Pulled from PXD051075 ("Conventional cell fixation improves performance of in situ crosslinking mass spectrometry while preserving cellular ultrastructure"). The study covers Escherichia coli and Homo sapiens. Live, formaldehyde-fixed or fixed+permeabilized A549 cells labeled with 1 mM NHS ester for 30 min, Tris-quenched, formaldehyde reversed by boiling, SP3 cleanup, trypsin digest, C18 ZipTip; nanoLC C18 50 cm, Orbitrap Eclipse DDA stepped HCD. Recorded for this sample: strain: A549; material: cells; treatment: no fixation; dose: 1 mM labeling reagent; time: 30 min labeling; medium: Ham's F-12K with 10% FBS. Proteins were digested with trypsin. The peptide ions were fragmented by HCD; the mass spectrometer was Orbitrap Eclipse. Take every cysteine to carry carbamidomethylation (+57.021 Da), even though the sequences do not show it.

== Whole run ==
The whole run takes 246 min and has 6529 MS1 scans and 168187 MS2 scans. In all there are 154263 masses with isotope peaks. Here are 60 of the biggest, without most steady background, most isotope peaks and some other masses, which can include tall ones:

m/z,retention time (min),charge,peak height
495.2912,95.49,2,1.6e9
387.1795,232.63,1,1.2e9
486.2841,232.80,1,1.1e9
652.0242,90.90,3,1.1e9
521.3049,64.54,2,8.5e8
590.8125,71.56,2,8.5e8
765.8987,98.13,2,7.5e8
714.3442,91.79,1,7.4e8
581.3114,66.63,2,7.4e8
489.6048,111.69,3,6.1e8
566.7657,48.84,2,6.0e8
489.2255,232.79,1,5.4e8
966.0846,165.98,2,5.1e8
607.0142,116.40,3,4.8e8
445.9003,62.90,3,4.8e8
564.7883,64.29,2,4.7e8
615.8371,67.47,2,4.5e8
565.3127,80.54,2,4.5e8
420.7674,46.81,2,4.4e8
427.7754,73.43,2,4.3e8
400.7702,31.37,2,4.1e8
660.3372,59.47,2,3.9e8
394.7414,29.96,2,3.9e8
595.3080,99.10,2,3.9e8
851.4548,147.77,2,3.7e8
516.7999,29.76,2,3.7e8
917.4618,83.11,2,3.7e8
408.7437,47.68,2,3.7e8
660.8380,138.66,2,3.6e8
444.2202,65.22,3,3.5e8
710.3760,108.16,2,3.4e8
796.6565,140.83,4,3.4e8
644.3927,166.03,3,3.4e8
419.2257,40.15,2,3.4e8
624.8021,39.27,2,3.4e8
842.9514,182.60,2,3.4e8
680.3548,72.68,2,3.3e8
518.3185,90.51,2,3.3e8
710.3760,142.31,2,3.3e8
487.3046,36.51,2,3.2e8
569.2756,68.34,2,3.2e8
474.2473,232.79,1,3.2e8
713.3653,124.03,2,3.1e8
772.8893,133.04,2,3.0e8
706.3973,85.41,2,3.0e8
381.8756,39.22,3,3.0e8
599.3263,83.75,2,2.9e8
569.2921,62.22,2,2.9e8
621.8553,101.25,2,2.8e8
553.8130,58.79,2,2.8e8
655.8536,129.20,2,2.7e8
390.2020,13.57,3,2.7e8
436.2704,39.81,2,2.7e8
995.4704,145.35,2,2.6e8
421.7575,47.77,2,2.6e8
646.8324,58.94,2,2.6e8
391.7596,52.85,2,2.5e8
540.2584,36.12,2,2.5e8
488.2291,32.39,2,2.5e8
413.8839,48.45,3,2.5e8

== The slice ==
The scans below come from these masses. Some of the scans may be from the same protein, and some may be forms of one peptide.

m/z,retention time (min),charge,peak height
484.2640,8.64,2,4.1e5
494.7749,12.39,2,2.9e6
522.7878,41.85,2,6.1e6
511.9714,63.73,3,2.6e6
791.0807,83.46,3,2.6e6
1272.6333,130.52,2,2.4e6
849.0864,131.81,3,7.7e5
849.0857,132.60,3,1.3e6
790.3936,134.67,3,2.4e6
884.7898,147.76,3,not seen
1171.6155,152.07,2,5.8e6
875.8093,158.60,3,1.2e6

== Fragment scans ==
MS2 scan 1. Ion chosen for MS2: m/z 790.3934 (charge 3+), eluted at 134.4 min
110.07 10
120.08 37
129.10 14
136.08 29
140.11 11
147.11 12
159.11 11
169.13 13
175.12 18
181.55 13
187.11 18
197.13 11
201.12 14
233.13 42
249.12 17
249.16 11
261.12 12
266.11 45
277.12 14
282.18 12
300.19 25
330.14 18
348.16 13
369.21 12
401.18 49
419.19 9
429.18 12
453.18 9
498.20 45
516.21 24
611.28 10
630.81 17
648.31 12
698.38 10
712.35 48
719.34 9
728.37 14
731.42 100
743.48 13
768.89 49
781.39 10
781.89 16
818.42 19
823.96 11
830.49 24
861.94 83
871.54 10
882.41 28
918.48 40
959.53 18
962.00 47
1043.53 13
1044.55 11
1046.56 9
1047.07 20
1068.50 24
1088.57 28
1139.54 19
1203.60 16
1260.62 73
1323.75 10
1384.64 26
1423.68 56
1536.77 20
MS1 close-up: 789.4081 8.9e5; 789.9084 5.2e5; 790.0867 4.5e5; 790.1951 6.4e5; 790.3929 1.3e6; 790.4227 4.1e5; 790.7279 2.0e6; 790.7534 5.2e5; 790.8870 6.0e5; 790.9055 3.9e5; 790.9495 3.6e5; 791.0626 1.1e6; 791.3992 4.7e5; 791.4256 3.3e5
Marked peaks: y(1) = 147.11, y(6) = 731.42, y(7) = 830.49, y(8) = 959.53, y(9) = 1088.57, y(10) = 1203.60, y(11) = 1260.62, y(11) 2+ = 630.81, y(12) = 1423.68, y(12) 2+ = 712.35, y(13) = 1536.77, y(13) 2+ = 768.89, y(14) 2+ = 818.42, y(15) 2+ = 861.94, y(16) 2+ = 918.48, y(17) 2+ = 962.00, y(18) 2+ = 1043.53, y(19) 3+ = 728.37, y(1)-H2O = 129.10, b(3)-H2O = 266.11, b(4)-H2O = 429.18, b(5)-H2O = 516.21, internal-SV-CO = 159.11, internal-VP-CO = 169.13, internal-SV = 187.11, internal-VP = 197.13, internal-SI = 201.12, internal-PY-CO = 233.13, internal-PY = 261.12, internal-ISV-H2O = 282.18, internal-ISV = 300.19, internal-PYS-H2O = 330.14, internal-PYS = 348.16, immonium F = 120.08, immonium Y = 136.08
Call: EGPYSISVLYGDEEVPRSPFK
Reliability: 99%
Runners-up: none

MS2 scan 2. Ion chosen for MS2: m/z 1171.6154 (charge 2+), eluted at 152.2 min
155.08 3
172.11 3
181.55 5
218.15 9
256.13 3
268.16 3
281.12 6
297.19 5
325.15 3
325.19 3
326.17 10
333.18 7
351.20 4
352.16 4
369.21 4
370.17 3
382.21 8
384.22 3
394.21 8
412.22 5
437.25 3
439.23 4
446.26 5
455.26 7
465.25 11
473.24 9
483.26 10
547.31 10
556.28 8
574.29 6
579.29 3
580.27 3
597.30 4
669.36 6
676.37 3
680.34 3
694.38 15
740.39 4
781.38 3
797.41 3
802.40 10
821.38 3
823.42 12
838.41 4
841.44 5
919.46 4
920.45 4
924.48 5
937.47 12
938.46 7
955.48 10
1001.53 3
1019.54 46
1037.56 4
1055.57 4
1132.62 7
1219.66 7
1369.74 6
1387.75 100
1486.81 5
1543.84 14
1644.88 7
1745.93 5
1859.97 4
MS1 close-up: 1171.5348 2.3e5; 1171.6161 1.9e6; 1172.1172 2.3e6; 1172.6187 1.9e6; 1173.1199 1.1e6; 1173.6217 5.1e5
Marked peaks: y(2) = 218.15, y(3) = 333.18, y(4) = 446.26, y(5) = 547.31, y(6) = 694.38, y(7) = 823.42, y(9) = 1019.54, y(10) = 1132.62, y(11) = 1219.66, y(13) = 1387.75, y(14) = 1486.81, y(15) = 1543.84, y(16) = 1644.88, y(17) = 1745.93, y(18) = 1859.97, b(5) = 370.17, b(6) = 483.26, b(7) = 597.30, b(11) = 955.48, y(6)-H2O = 676.37, y(9)-H2O = 1001.53, y(13)-H2O = 1369.74, b(5)-H2O = 352.16, b(6)-H2O = 465.25, b(7)-H2O = 579.29, b(7)-NH3 = 580.27, b(8)-H2O = 680.34, b(9)-H2O = 781.38, b(10)-H2O = 838.41, b(11)-H2O = 937.47, b(11)-NH3 = 938.46, a(6) = 455.26, internal-GP = 155.08, internal-PAS = 256.13, internal-PGL = 268.16, internal-GPGL = 325.19, internal-PVE = 326.17, internal-PASL = 369.21, internal-PGLN = 382.21, internal-PVEF = 473.24, internal-PVEFT = 574.29
Call: ASGPGLNTTGVPASLPVEFTIDAK
Reliability: 99%
Runners-up: none

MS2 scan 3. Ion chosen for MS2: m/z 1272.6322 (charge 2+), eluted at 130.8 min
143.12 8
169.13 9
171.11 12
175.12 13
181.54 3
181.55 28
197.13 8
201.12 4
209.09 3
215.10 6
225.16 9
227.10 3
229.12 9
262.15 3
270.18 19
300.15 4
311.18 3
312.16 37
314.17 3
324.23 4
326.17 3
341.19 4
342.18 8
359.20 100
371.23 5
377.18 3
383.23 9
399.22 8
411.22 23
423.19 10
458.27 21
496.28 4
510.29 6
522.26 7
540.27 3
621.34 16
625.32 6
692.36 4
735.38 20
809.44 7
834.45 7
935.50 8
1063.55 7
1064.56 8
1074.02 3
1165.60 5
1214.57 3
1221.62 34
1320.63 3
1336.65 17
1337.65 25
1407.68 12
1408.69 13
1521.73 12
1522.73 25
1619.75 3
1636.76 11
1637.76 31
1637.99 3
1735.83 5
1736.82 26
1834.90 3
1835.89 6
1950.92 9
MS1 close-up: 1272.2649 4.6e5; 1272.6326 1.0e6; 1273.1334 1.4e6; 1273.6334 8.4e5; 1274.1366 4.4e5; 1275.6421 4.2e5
Marked peaks: y(1) = 175.12, y(2) = 262.15, y(3) = 359.20, y(4) = 458.27, y(5) = 621.34, y(6) = 735.38, y(7) = 834.45, y(8) = 935.50, y(9) = 1063.55, y(11) = 1221.62, y(12) = 1336.65, y(13) = 1407.68, y(14) = 1521.73, y(15) = 1636.76, y(16) = 1735.83, y(17) = 1834.90, b(2) = 171.11, b(3) = 270.18, b(4) = 399.22, b(5) = 496.28, b(8) = 809.44, y(3)-H2O = 341.19, y(3)-NH3 = 342.18, b(7)-H2O = 692.36, a(2) = 143.12, a(4) = 371.23, internal-PV-CO = 169.13, internal-PV = 197.13, internal-TV = 201.12, internal-EP-H2O = 209.09, internal-VD = 215.10, internal-EP = 227.10, internal-VE = 229.12, internal-PVD = 312.16, internal-VDV = 314.17, internal-VEP = 326.17, internal-VNY = 377.18, internal-PVDV = 411.22, internal-PVDVV = 510.29, internal-PVDVVD = 625.32, y(9) 13C = 1064.56, y(12) 13C = 1337.65, y(13) 13C = 1408.69, y(17) 13C = 1835.89
Call: GLVEPVDVVDNADGTQTVNYVPSR
Reliability: 99%
Runners-up: none

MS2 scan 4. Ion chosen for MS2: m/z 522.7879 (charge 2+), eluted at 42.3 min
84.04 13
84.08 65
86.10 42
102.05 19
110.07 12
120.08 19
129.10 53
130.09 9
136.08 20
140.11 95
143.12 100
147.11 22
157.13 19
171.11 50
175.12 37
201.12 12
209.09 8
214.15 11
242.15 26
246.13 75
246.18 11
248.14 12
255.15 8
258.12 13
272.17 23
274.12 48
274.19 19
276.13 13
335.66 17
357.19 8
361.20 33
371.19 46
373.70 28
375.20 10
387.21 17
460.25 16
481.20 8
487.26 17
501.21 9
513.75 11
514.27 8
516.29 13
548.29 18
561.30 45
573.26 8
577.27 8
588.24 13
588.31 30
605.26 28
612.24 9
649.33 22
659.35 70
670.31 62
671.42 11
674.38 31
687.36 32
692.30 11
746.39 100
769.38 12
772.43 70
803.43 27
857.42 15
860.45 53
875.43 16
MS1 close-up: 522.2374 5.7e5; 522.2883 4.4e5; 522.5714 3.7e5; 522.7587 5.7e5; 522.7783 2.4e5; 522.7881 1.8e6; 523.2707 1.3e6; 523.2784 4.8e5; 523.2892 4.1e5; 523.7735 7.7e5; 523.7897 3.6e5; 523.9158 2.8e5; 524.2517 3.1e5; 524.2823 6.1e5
Marked peaks: y(1) = 175.12, y(2) = 274.19, y(4) = 460.25, y(5) = 561.30, y(6) = 674.38, y(7) = 803.43, y(8) = 860.45, b(2) = 242.15, b(3) = 371.19, a(1) = 157.13, a(2) = 214.15, immonium E-H2O = 84.04, immonium L/I = 86.10, immonium E = 102.05
Call: K(+56.03)GEITGEVR
Reliability: 65%
Runners-up: K(+56.03)GELTGEVR [20%]

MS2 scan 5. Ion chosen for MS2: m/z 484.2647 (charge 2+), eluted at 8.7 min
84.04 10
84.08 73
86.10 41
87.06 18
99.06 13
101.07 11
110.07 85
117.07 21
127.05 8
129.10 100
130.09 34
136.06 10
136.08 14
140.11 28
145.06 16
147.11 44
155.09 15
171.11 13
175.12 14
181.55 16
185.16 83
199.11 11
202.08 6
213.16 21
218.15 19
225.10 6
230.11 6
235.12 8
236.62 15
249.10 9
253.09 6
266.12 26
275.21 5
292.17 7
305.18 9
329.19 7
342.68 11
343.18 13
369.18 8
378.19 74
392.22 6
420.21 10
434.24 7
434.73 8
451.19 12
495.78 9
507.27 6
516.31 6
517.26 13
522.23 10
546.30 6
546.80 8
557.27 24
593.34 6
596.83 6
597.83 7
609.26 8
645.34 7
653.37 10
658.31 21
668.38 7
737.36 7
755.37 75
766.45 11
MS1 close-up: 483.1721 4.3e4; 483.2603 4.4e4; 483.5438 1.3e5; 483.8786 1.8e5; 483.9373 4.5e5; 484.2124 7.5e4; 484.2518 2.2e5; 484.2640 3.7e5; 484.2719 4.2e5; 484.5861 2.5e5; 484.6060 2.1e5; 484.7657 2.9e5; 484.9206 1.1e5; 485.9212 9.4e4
Marked peaks: y(1) = 147.11, y(3) = 305.18, y(4) = 420.21, y(5) = 557.27, y(6) = 658.31, y(7) = 755.37, y(7) 2+ = 378.19, y(8) 2+ = 434.73, b(2) = 213.16, y(1)-H2O = 129.10, y(1)-NH3 = 130.09, y(7)-H2O = 737.36, y(7)-H2O 2+ = 369.18, b(6)-H2O = 645.34, a(2) = 185.16, internal-PT-CO = 171.11, internal-PT = 199.11, internal-HD-CO = 225.10, internal-HD = 253.09, internal-PTHD = 451.19, internal-PTHDA = 522.23, internal-PTHDAS = 609.26, immonium K-NH3 = 84.08, immonium L/I = 86.10, immonium H = 110.07
Call: VLPTHDASK
Reliability: 98%
Runners-up: none

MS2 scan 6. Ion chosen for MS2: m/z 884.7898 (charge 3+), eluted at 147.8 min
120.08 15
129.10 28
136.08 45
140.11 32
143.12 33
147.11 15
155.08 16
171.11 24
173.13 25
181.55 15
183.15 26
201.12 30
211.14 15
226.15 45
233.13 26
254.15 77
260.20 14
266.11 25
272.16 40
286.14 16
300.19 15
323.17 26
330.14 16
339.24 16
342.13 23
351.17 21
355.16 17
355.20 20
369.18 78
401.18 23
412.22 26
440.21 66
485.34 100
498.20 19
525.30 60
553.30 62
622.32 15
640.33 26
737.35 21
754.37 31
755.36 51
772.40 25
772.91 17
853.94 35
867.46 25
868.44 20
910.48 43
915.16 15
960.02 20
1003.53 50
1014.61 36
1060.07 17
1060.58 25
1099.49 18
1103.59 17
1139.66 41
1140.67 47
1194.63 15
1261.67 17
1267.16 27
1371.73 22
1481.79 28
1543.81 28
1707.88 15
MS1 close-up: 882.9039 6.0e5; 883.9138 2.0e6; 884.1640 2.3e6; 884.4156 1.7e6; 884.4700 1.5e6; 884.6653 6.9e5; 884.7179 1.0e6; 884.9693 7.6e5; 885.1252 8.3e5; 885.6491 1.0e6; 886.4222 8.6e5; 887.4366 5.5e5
Marked peaks: y(1) = 147.11, y(8) = 1014.61, y(13) = 1543.81, y(14) 2+ = 853.94, y(15) 2+ = 910.48, y(16) 2+ = 960.02, y(17) 2+ = 1003.53, y(18) 2+ = 1060.07, y(19) 2+ = 1103.59, y(1)-H2O = 129.10, b(3)-H2O = 266.11, immonium F = 120.08, immonium Y = 136.08, y(18) 2+ 13C = 1060.58
Call: EGPYSISVLYGDEEVPRSPFK(+56.03)VK
Reliability: 35%
Runners-up: none

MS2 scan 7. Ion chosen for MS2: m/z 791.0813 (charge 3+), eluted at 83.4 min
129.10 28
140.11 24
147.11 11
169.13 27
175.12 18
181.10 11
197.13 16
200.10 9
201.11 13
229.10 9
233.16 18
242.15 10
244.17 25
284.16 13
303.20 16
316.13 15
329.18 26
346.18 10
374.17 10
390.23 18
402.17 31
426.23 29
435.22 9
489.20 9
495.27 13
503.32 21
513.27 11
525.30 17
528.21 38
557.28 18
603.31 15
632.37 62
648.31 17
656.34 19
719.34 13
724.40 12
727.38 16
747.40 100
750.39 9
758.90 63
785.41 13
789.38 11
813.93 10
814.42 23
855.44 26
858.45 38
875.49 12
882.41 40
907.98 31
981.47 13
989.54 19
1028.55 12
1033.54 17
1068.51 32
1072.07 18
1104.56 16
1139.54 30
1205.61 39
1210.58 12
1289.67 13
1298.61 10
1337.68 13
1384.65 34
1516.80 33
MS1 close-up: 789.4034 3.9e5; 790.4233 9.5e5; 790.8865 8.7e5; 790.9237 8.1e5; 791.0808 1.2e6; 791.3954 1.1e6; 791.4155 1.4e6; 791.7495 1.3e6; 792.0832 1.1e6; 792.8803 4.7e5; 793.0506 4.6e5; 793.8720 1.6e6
Marked peaks: y(1) = 175.12, y(6) = 632.37, y(7) = 747.40, y(8) = 875.49, y(9) = 989.54, y(9) 2+ = 495.27, y(10) = 1104.56, y(11) = 1205.61, y(11) 2+ = 603.31, y(14) = 1516.80, y(14) 2+ = 758.90, y(16) 2+ = 858.45, y(17) 2+ = 907.98, y(19) 2+ = 1028.55, y(20) 2+ = 1072.07, b(2) = 229.10, b(3) = 316.13, b(5) = 557.28, b(6) = 656.34, b(7) = 727.38, b(8) = 855.44, y(14)-NH3 2+ = 750.39, y(15)-H2O 2+ = 813.93, y(15)-NH3 2+ = 814.42, a(2) = 201.11, precursor-NH3 3+ = 785.41, internal-AQ = 200.10, internal-GK(+56.03) = 242.15, internal-SGK(+56.03) = 329.18, internal-PSGK(+56.03) = 426.23, internal-PSGK(+56.03)V = 525.30
Call: MPSGK(+56.03)VAQPTITDNKDGTVTVR
Reliability: 85%
Runners-up: none

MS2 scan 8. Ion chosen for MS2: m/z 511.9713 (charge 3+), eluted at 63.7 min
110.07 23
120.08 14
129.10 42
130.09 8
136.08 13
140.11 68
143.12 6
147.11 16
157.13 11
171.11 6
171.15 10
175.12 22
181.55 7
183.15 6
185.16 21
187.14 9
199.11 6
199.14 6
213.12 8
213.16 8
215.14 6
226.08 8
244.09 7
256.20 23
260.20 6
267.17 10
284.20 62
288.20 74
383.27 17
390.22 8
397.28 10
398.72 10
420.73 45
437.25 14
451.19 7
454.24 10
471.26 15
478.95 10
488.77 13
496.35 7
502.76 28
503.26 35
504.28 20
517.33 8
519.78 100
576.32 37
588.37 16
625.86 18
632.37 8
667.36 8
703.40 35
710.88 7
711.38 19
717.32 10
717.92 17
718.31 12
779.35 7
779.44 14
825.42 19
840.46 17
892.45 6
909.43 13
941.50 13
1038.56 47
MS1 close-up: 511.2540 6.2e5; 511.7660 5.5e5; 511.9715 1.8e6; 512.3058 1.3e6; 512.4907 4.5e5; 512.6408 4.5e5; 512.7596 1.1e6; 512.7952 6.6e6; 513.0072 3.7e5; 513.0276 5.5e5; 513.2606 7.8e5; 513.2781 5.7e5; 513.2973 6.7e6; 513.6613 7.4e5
Marked peaks: y(1) = 147.11, y(4) = 517.33, y(5) = 588.37, y(6) = 703.40, y(7) = 840.46, y(7) 2+ = 420.73, y(8) = 941.50, y(8) 2+ = 471.26, y(9) = 1038.56, y(9) 2+ = 519.78, y(10) 2+ = 576.32, y(11) 2+ = 625.86, y(12) 2+ = 717.92, y(12) 3+ = 478.95, b(2) = 284.20, b(3) = 383.27, b(4) = 496.35, y(1)-H2O = 129.10, y(1)-NH3 = 130.09, b(2)-NH3 = 267.17, b(5)-H2O 2+ = 288.20, a(2) = 256.20, internal-PT-CO = 171.11, internal-VL-CO = 185.16, internal-PT = 199.11, internal-VL = 213.16, internal-K(+56.03)VL = 397.28, internal-PTHD = 451.19, immonium H = 110.07
Call: VK(+56.03)VLPTHDASK(+56.03)VK
Reliability: 90%
Runners-up: none

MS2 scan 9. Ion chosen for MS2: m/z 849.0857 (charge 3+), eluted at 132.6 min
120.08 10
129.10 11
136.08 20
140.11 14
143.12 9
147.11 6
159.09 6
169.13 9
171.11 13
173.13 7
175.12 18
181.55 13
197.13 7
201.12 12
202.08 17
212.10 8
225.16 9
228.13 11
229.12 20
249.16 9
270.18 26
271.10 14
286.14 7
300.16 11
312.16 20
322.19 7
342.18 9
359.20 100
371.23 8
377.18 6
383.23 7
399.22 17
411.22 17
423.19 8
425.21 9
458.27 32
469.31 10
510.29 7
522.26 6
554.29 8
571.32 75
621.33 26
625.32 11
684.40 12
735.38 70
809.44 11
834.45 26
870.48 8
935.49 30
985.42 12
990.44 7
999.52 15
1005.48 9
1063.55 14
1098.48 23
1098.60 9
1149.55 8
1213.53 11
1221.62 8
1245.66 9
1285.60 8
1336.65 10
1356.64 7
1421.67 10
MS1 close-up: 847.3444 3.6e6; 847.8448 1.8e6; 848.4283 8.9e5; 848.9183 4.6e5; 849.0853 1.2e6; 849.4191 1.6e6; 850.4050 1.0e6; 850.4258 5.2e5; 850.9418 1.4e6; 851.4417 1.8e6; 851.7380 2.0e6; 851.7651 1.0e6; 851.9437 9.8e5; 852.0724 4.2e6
Against scan 3, this peptide measures about 0.99 Da heavier. Recurring here: that scan's y(4), y(5), y(6), y(7), y(8), y(9), y(11) and y(12).
Marked peaks: y(1) = 175.12, y(3) = 359.20, y(4) = 458.27, y(5) = 621.33, y(6) = 735.38, y(7) = 834.45, y(8) = 935.49, y(9) = 1063.55, y(11) = 1221.62, y(12) = 1336.65, b(2) = 171.11, b(3) = 270.18, b(4) = 399.22, b(8) = 809.44, y(3)-NH3 = 342.18, a(2) = 143.12, a(4) = 371.23, internal-PV-CO = 169.13, internal-TV-CO = 173.13, internal-PV = 197.13, internal-TV = 201.12, internal-VE = 229.12, internal-PVD = 312.16, internal-VNY = 377.18, internal-PVDV = 411.22, internal-PVDVV = 510.29, internal-PVDVVD = 625.32, immonium Y = 136.08
Call: GLVEPVDVVDN(+0.98)ADGTQTVNYVPSR
Reliability: 90%
Runners-up: none

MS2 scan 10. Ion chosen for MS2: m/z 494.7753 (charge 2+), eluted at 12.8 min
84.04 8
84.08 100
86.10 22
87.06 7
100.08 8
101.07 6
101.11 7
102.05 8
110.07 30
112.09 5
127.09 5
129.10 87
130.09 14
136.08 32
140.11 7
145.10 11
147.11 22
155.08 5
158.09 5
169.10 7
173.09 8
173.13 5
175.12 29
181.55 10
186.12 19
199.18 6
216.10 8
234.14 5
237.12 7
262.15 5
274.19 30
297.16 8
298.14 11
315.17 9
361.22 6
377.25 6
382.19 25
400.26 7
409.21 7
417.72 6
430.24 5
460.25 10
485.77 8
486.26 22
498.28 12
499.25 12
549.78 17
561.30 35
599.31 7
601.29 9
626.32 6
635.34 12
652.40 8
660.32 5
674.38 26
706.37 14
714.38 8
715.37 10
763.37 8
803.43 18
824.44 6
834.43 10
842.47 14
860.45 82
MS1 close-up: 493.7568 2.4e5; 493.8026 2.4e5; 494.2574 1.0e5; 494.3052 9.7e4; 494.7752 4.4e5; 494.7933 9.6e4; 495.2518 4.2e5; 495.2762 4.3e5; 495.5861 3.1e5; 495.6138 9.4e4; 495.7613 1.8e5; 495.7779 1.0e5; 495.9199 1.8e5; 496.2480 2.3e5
Marked peaks: y(1) = 175.12, y(2) = 274.19, y(4) = 460.25, y(5) = 561.30, y(6) = 674.38, y(7) = 803.43, y(8) = 860.45, b(2) = 186.12, b(3) = 315.17, b(7) = 715.37, y(1)-NH3 = 158.09, b(2)-NH3 = 169.10, b(3)-H2O = 297.16, b(3)-NH3 = 298.14, a(1) = 101.11, precursor-H2O 2+ = 485.77, precursor-NH3 2+ = 486.26, immonium E-H2O = 84.04, immonium K-NH3 = 84.08, immonium L/I = 86.10, immonium E = 102.05, immonium R-NH3 = 112.09
Call: KGEITGEVR
Reliability: 50%
Runners-up: KGELTGEVR [50%]

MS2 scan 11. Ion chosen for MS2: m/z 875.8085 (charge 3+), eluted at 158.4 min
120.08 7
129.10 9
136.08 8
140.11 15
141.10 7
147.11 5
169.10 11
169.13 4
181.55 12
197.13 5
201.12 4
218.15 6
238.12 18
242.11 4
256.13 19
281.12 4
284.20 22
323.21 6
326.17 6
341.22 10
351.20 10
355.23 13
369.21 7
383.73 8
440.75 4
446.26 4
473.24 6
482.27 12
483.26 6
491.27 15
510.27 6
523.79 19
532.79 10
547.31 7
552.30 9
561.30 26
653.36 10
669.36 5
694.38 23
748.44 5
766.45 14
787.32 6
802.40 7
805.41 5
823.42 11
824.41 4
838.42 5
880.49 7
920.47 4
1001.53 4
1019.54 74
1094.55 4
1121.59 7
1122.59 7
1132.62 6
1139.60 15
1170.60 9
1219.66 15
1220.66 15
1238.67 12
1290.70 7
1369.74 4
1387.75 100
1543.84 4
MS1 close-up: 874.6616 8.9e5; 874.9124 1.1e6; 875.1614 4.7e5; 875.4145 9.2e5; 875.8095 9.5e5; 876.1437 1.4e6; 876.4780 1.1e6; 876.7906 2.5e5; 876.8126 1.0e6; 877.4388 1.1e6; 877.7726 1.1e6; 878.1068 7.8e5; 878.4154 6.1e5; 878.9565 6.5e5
Compared with scan 2, the neutral mass is about 283.19 Da heavier. Shared peaks include scan 2's y(5), y(6), y(7), y(9), y(10), y(11), y(13) and y(15). Shifted by that mass: that scan's b(5) to 653.36 (b(7) here), b(6) to 766.45 (b(8) here), b(7) to 880.49 (b(9) here), b(11) to 1238.67 (b(13) here).
Marked peaks: y(1) = 147.11, y(2) = 218.15, y(4) = 446.26, y(5) = 547.31, y(6) = 694.38, y(7) = 823.42, y(9) = 1019.54, y(9) 2+ = 510.27, y(10) = 1132.62, y(11) = 1219.66, y(12) = 1290.70, y(13) = 1387.75, y(15) = 1543.84, b(2) = 284.20, b(3) = 355.23, b(7) = 653.36, b(8) = 766.45, b(8) 2+ = 383.73, b(9) = 880.49, b(9) 2+ = 440.75, b(10) 2+ = 491.27, b(12) = 1139.60, b(13) = 1238.67, y(1)-H2O = 129.10, y(2)-NH3 = 201.12, y(7)-H2O = 805.41, y(9)-H2O = 1001.53, y(13)-H2O = 1369.74, b(8)-H2O = 748.44, b(11)-H2O 2+ = 532.79, b(12)-H2O = 1121.59, b(12)-NH3 = 1122.59, b(12)-H2O 2+ = 561.30, b(13)-H2O = 1220.66, internal-PA-CO = 141.10, internal-PA = 169.10, internal-VP-CO = 169.13, internal-VP = 197.13, internal-PAS-H2O = 238.12, internal-SGP = 242.11, internal-PAS = 256.13, internal-PVE = 326.17, internal-PASL = 369.21, internal-PVEF = 473.24, internal-PGLNT = 483.26, immonium F = 120.08
Call: VK(+56.03)ASGPGLNTTGVPASLPVEFTIDAK
Reliability: 85%
Runners-up: none

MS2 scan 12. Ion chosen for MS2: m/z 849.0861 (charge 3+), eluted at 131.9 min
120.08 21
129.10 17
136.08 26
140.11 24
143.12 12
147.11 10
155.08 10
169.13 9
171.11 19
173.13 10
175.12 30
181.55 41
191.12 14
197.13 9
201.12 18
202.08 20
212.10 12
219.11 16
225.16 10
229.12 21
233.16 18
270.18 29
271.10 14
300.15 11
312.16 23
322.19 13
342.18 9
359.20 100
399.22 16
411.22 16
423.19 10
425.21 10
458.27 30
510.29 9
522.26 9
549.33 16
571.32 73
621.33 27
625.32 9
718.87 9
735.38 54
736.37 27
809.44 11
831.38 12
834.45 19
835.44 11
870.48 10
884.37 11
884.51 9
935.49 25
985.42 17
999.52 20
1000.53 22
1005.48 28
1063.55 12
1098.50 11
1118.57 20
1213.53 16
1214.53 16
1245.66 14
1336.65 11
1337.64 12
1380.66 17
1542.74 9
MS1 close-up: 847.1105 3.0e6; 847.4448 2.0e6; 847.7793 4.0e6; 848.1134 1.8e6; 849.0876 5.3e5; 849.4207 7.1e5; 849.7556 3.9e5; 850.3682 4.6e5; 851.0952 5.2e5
The same precursor as scan 9. Shared peaks include scan 9's y(3), y(4), y(5), y(6), y(7), y(8), y(9) and y(12).
Marked peaks: y(1) = 175.12, y(3) = 359.20, y(4) = 458.27, y(5) = 621.33, y(6) = 735.38, y(7) = 834.45, y(8) = 935.49, y(9) = 1063.55, y(12) = 1336.65, b(2) = 171.11, b(3) = 270.18, b(4) = 399.22, b(8) = 809.44, y(3)-NH3 = 342.18, a(2) = 143.12, internal-PVD = 312.16, internal-PVDV = 411.22, internal-PVDVV = 510.29, internal-PVDVVD = 625.32, immonium Y = 136.08
Call: GLVEPVDVVDN(+0.98)ADGTQTVNYVPSR
Reliability: 95%
Runners-up: none

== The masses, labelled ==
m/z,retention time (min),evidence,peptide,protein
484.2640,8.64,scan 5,VLPTHDASK,FLNA
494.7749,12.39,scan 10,KGEITGEVR (I or L uncertain),FLNA (or a close relative)
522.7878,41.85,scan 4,K(+56.03)GEITGEVR (I or L uncertain),FLNA (or a close relative)
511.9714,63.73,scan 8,VK(+56.03)VLPTHDASK(+56.03)VK,FLNA
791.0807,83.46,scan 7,MPSGK(+56.03)VAQPTITDNKDGTVTVR,FLNA
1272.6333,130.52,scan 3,GLVEPVDVVDNADGTQTVNYVPSR,FLNA
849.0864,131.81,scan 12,GLVEPVDVVDN(+0.98)ADGTQTVNYVPSR,FLNA
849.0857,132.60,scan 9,GLVEPVDVVDN(+0.98)ADGTQTVNYVPSR,FLNA
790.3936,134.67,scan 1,EGPYSISVLYGDEEVPRSPFK,FLNA
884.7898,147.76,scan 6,EGPYSISVLYGDEEVPRSPFK(+56.03)VK (only a guess),"FLNA, if the peptide is right"
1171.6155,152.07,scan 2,ASGPGLNTTGVPASLPVEFTIDAK,FLNA
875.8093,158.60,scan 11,VK(+56.03)ASGPGLNTTGVPASLPVEFTIDAK,FLNA

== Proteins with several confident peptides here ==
- Scans 1, 2, 3, 4, 5, 7, 8, 9, 10, 11 and 12: 8 peptides of Filamin-A (FLNA, P21333). These scans cover residues 1492-1573 and 1801-1831 of its 2647 residues. 1 of the peptides could also come from a close relative. Scan 6 may belong here too.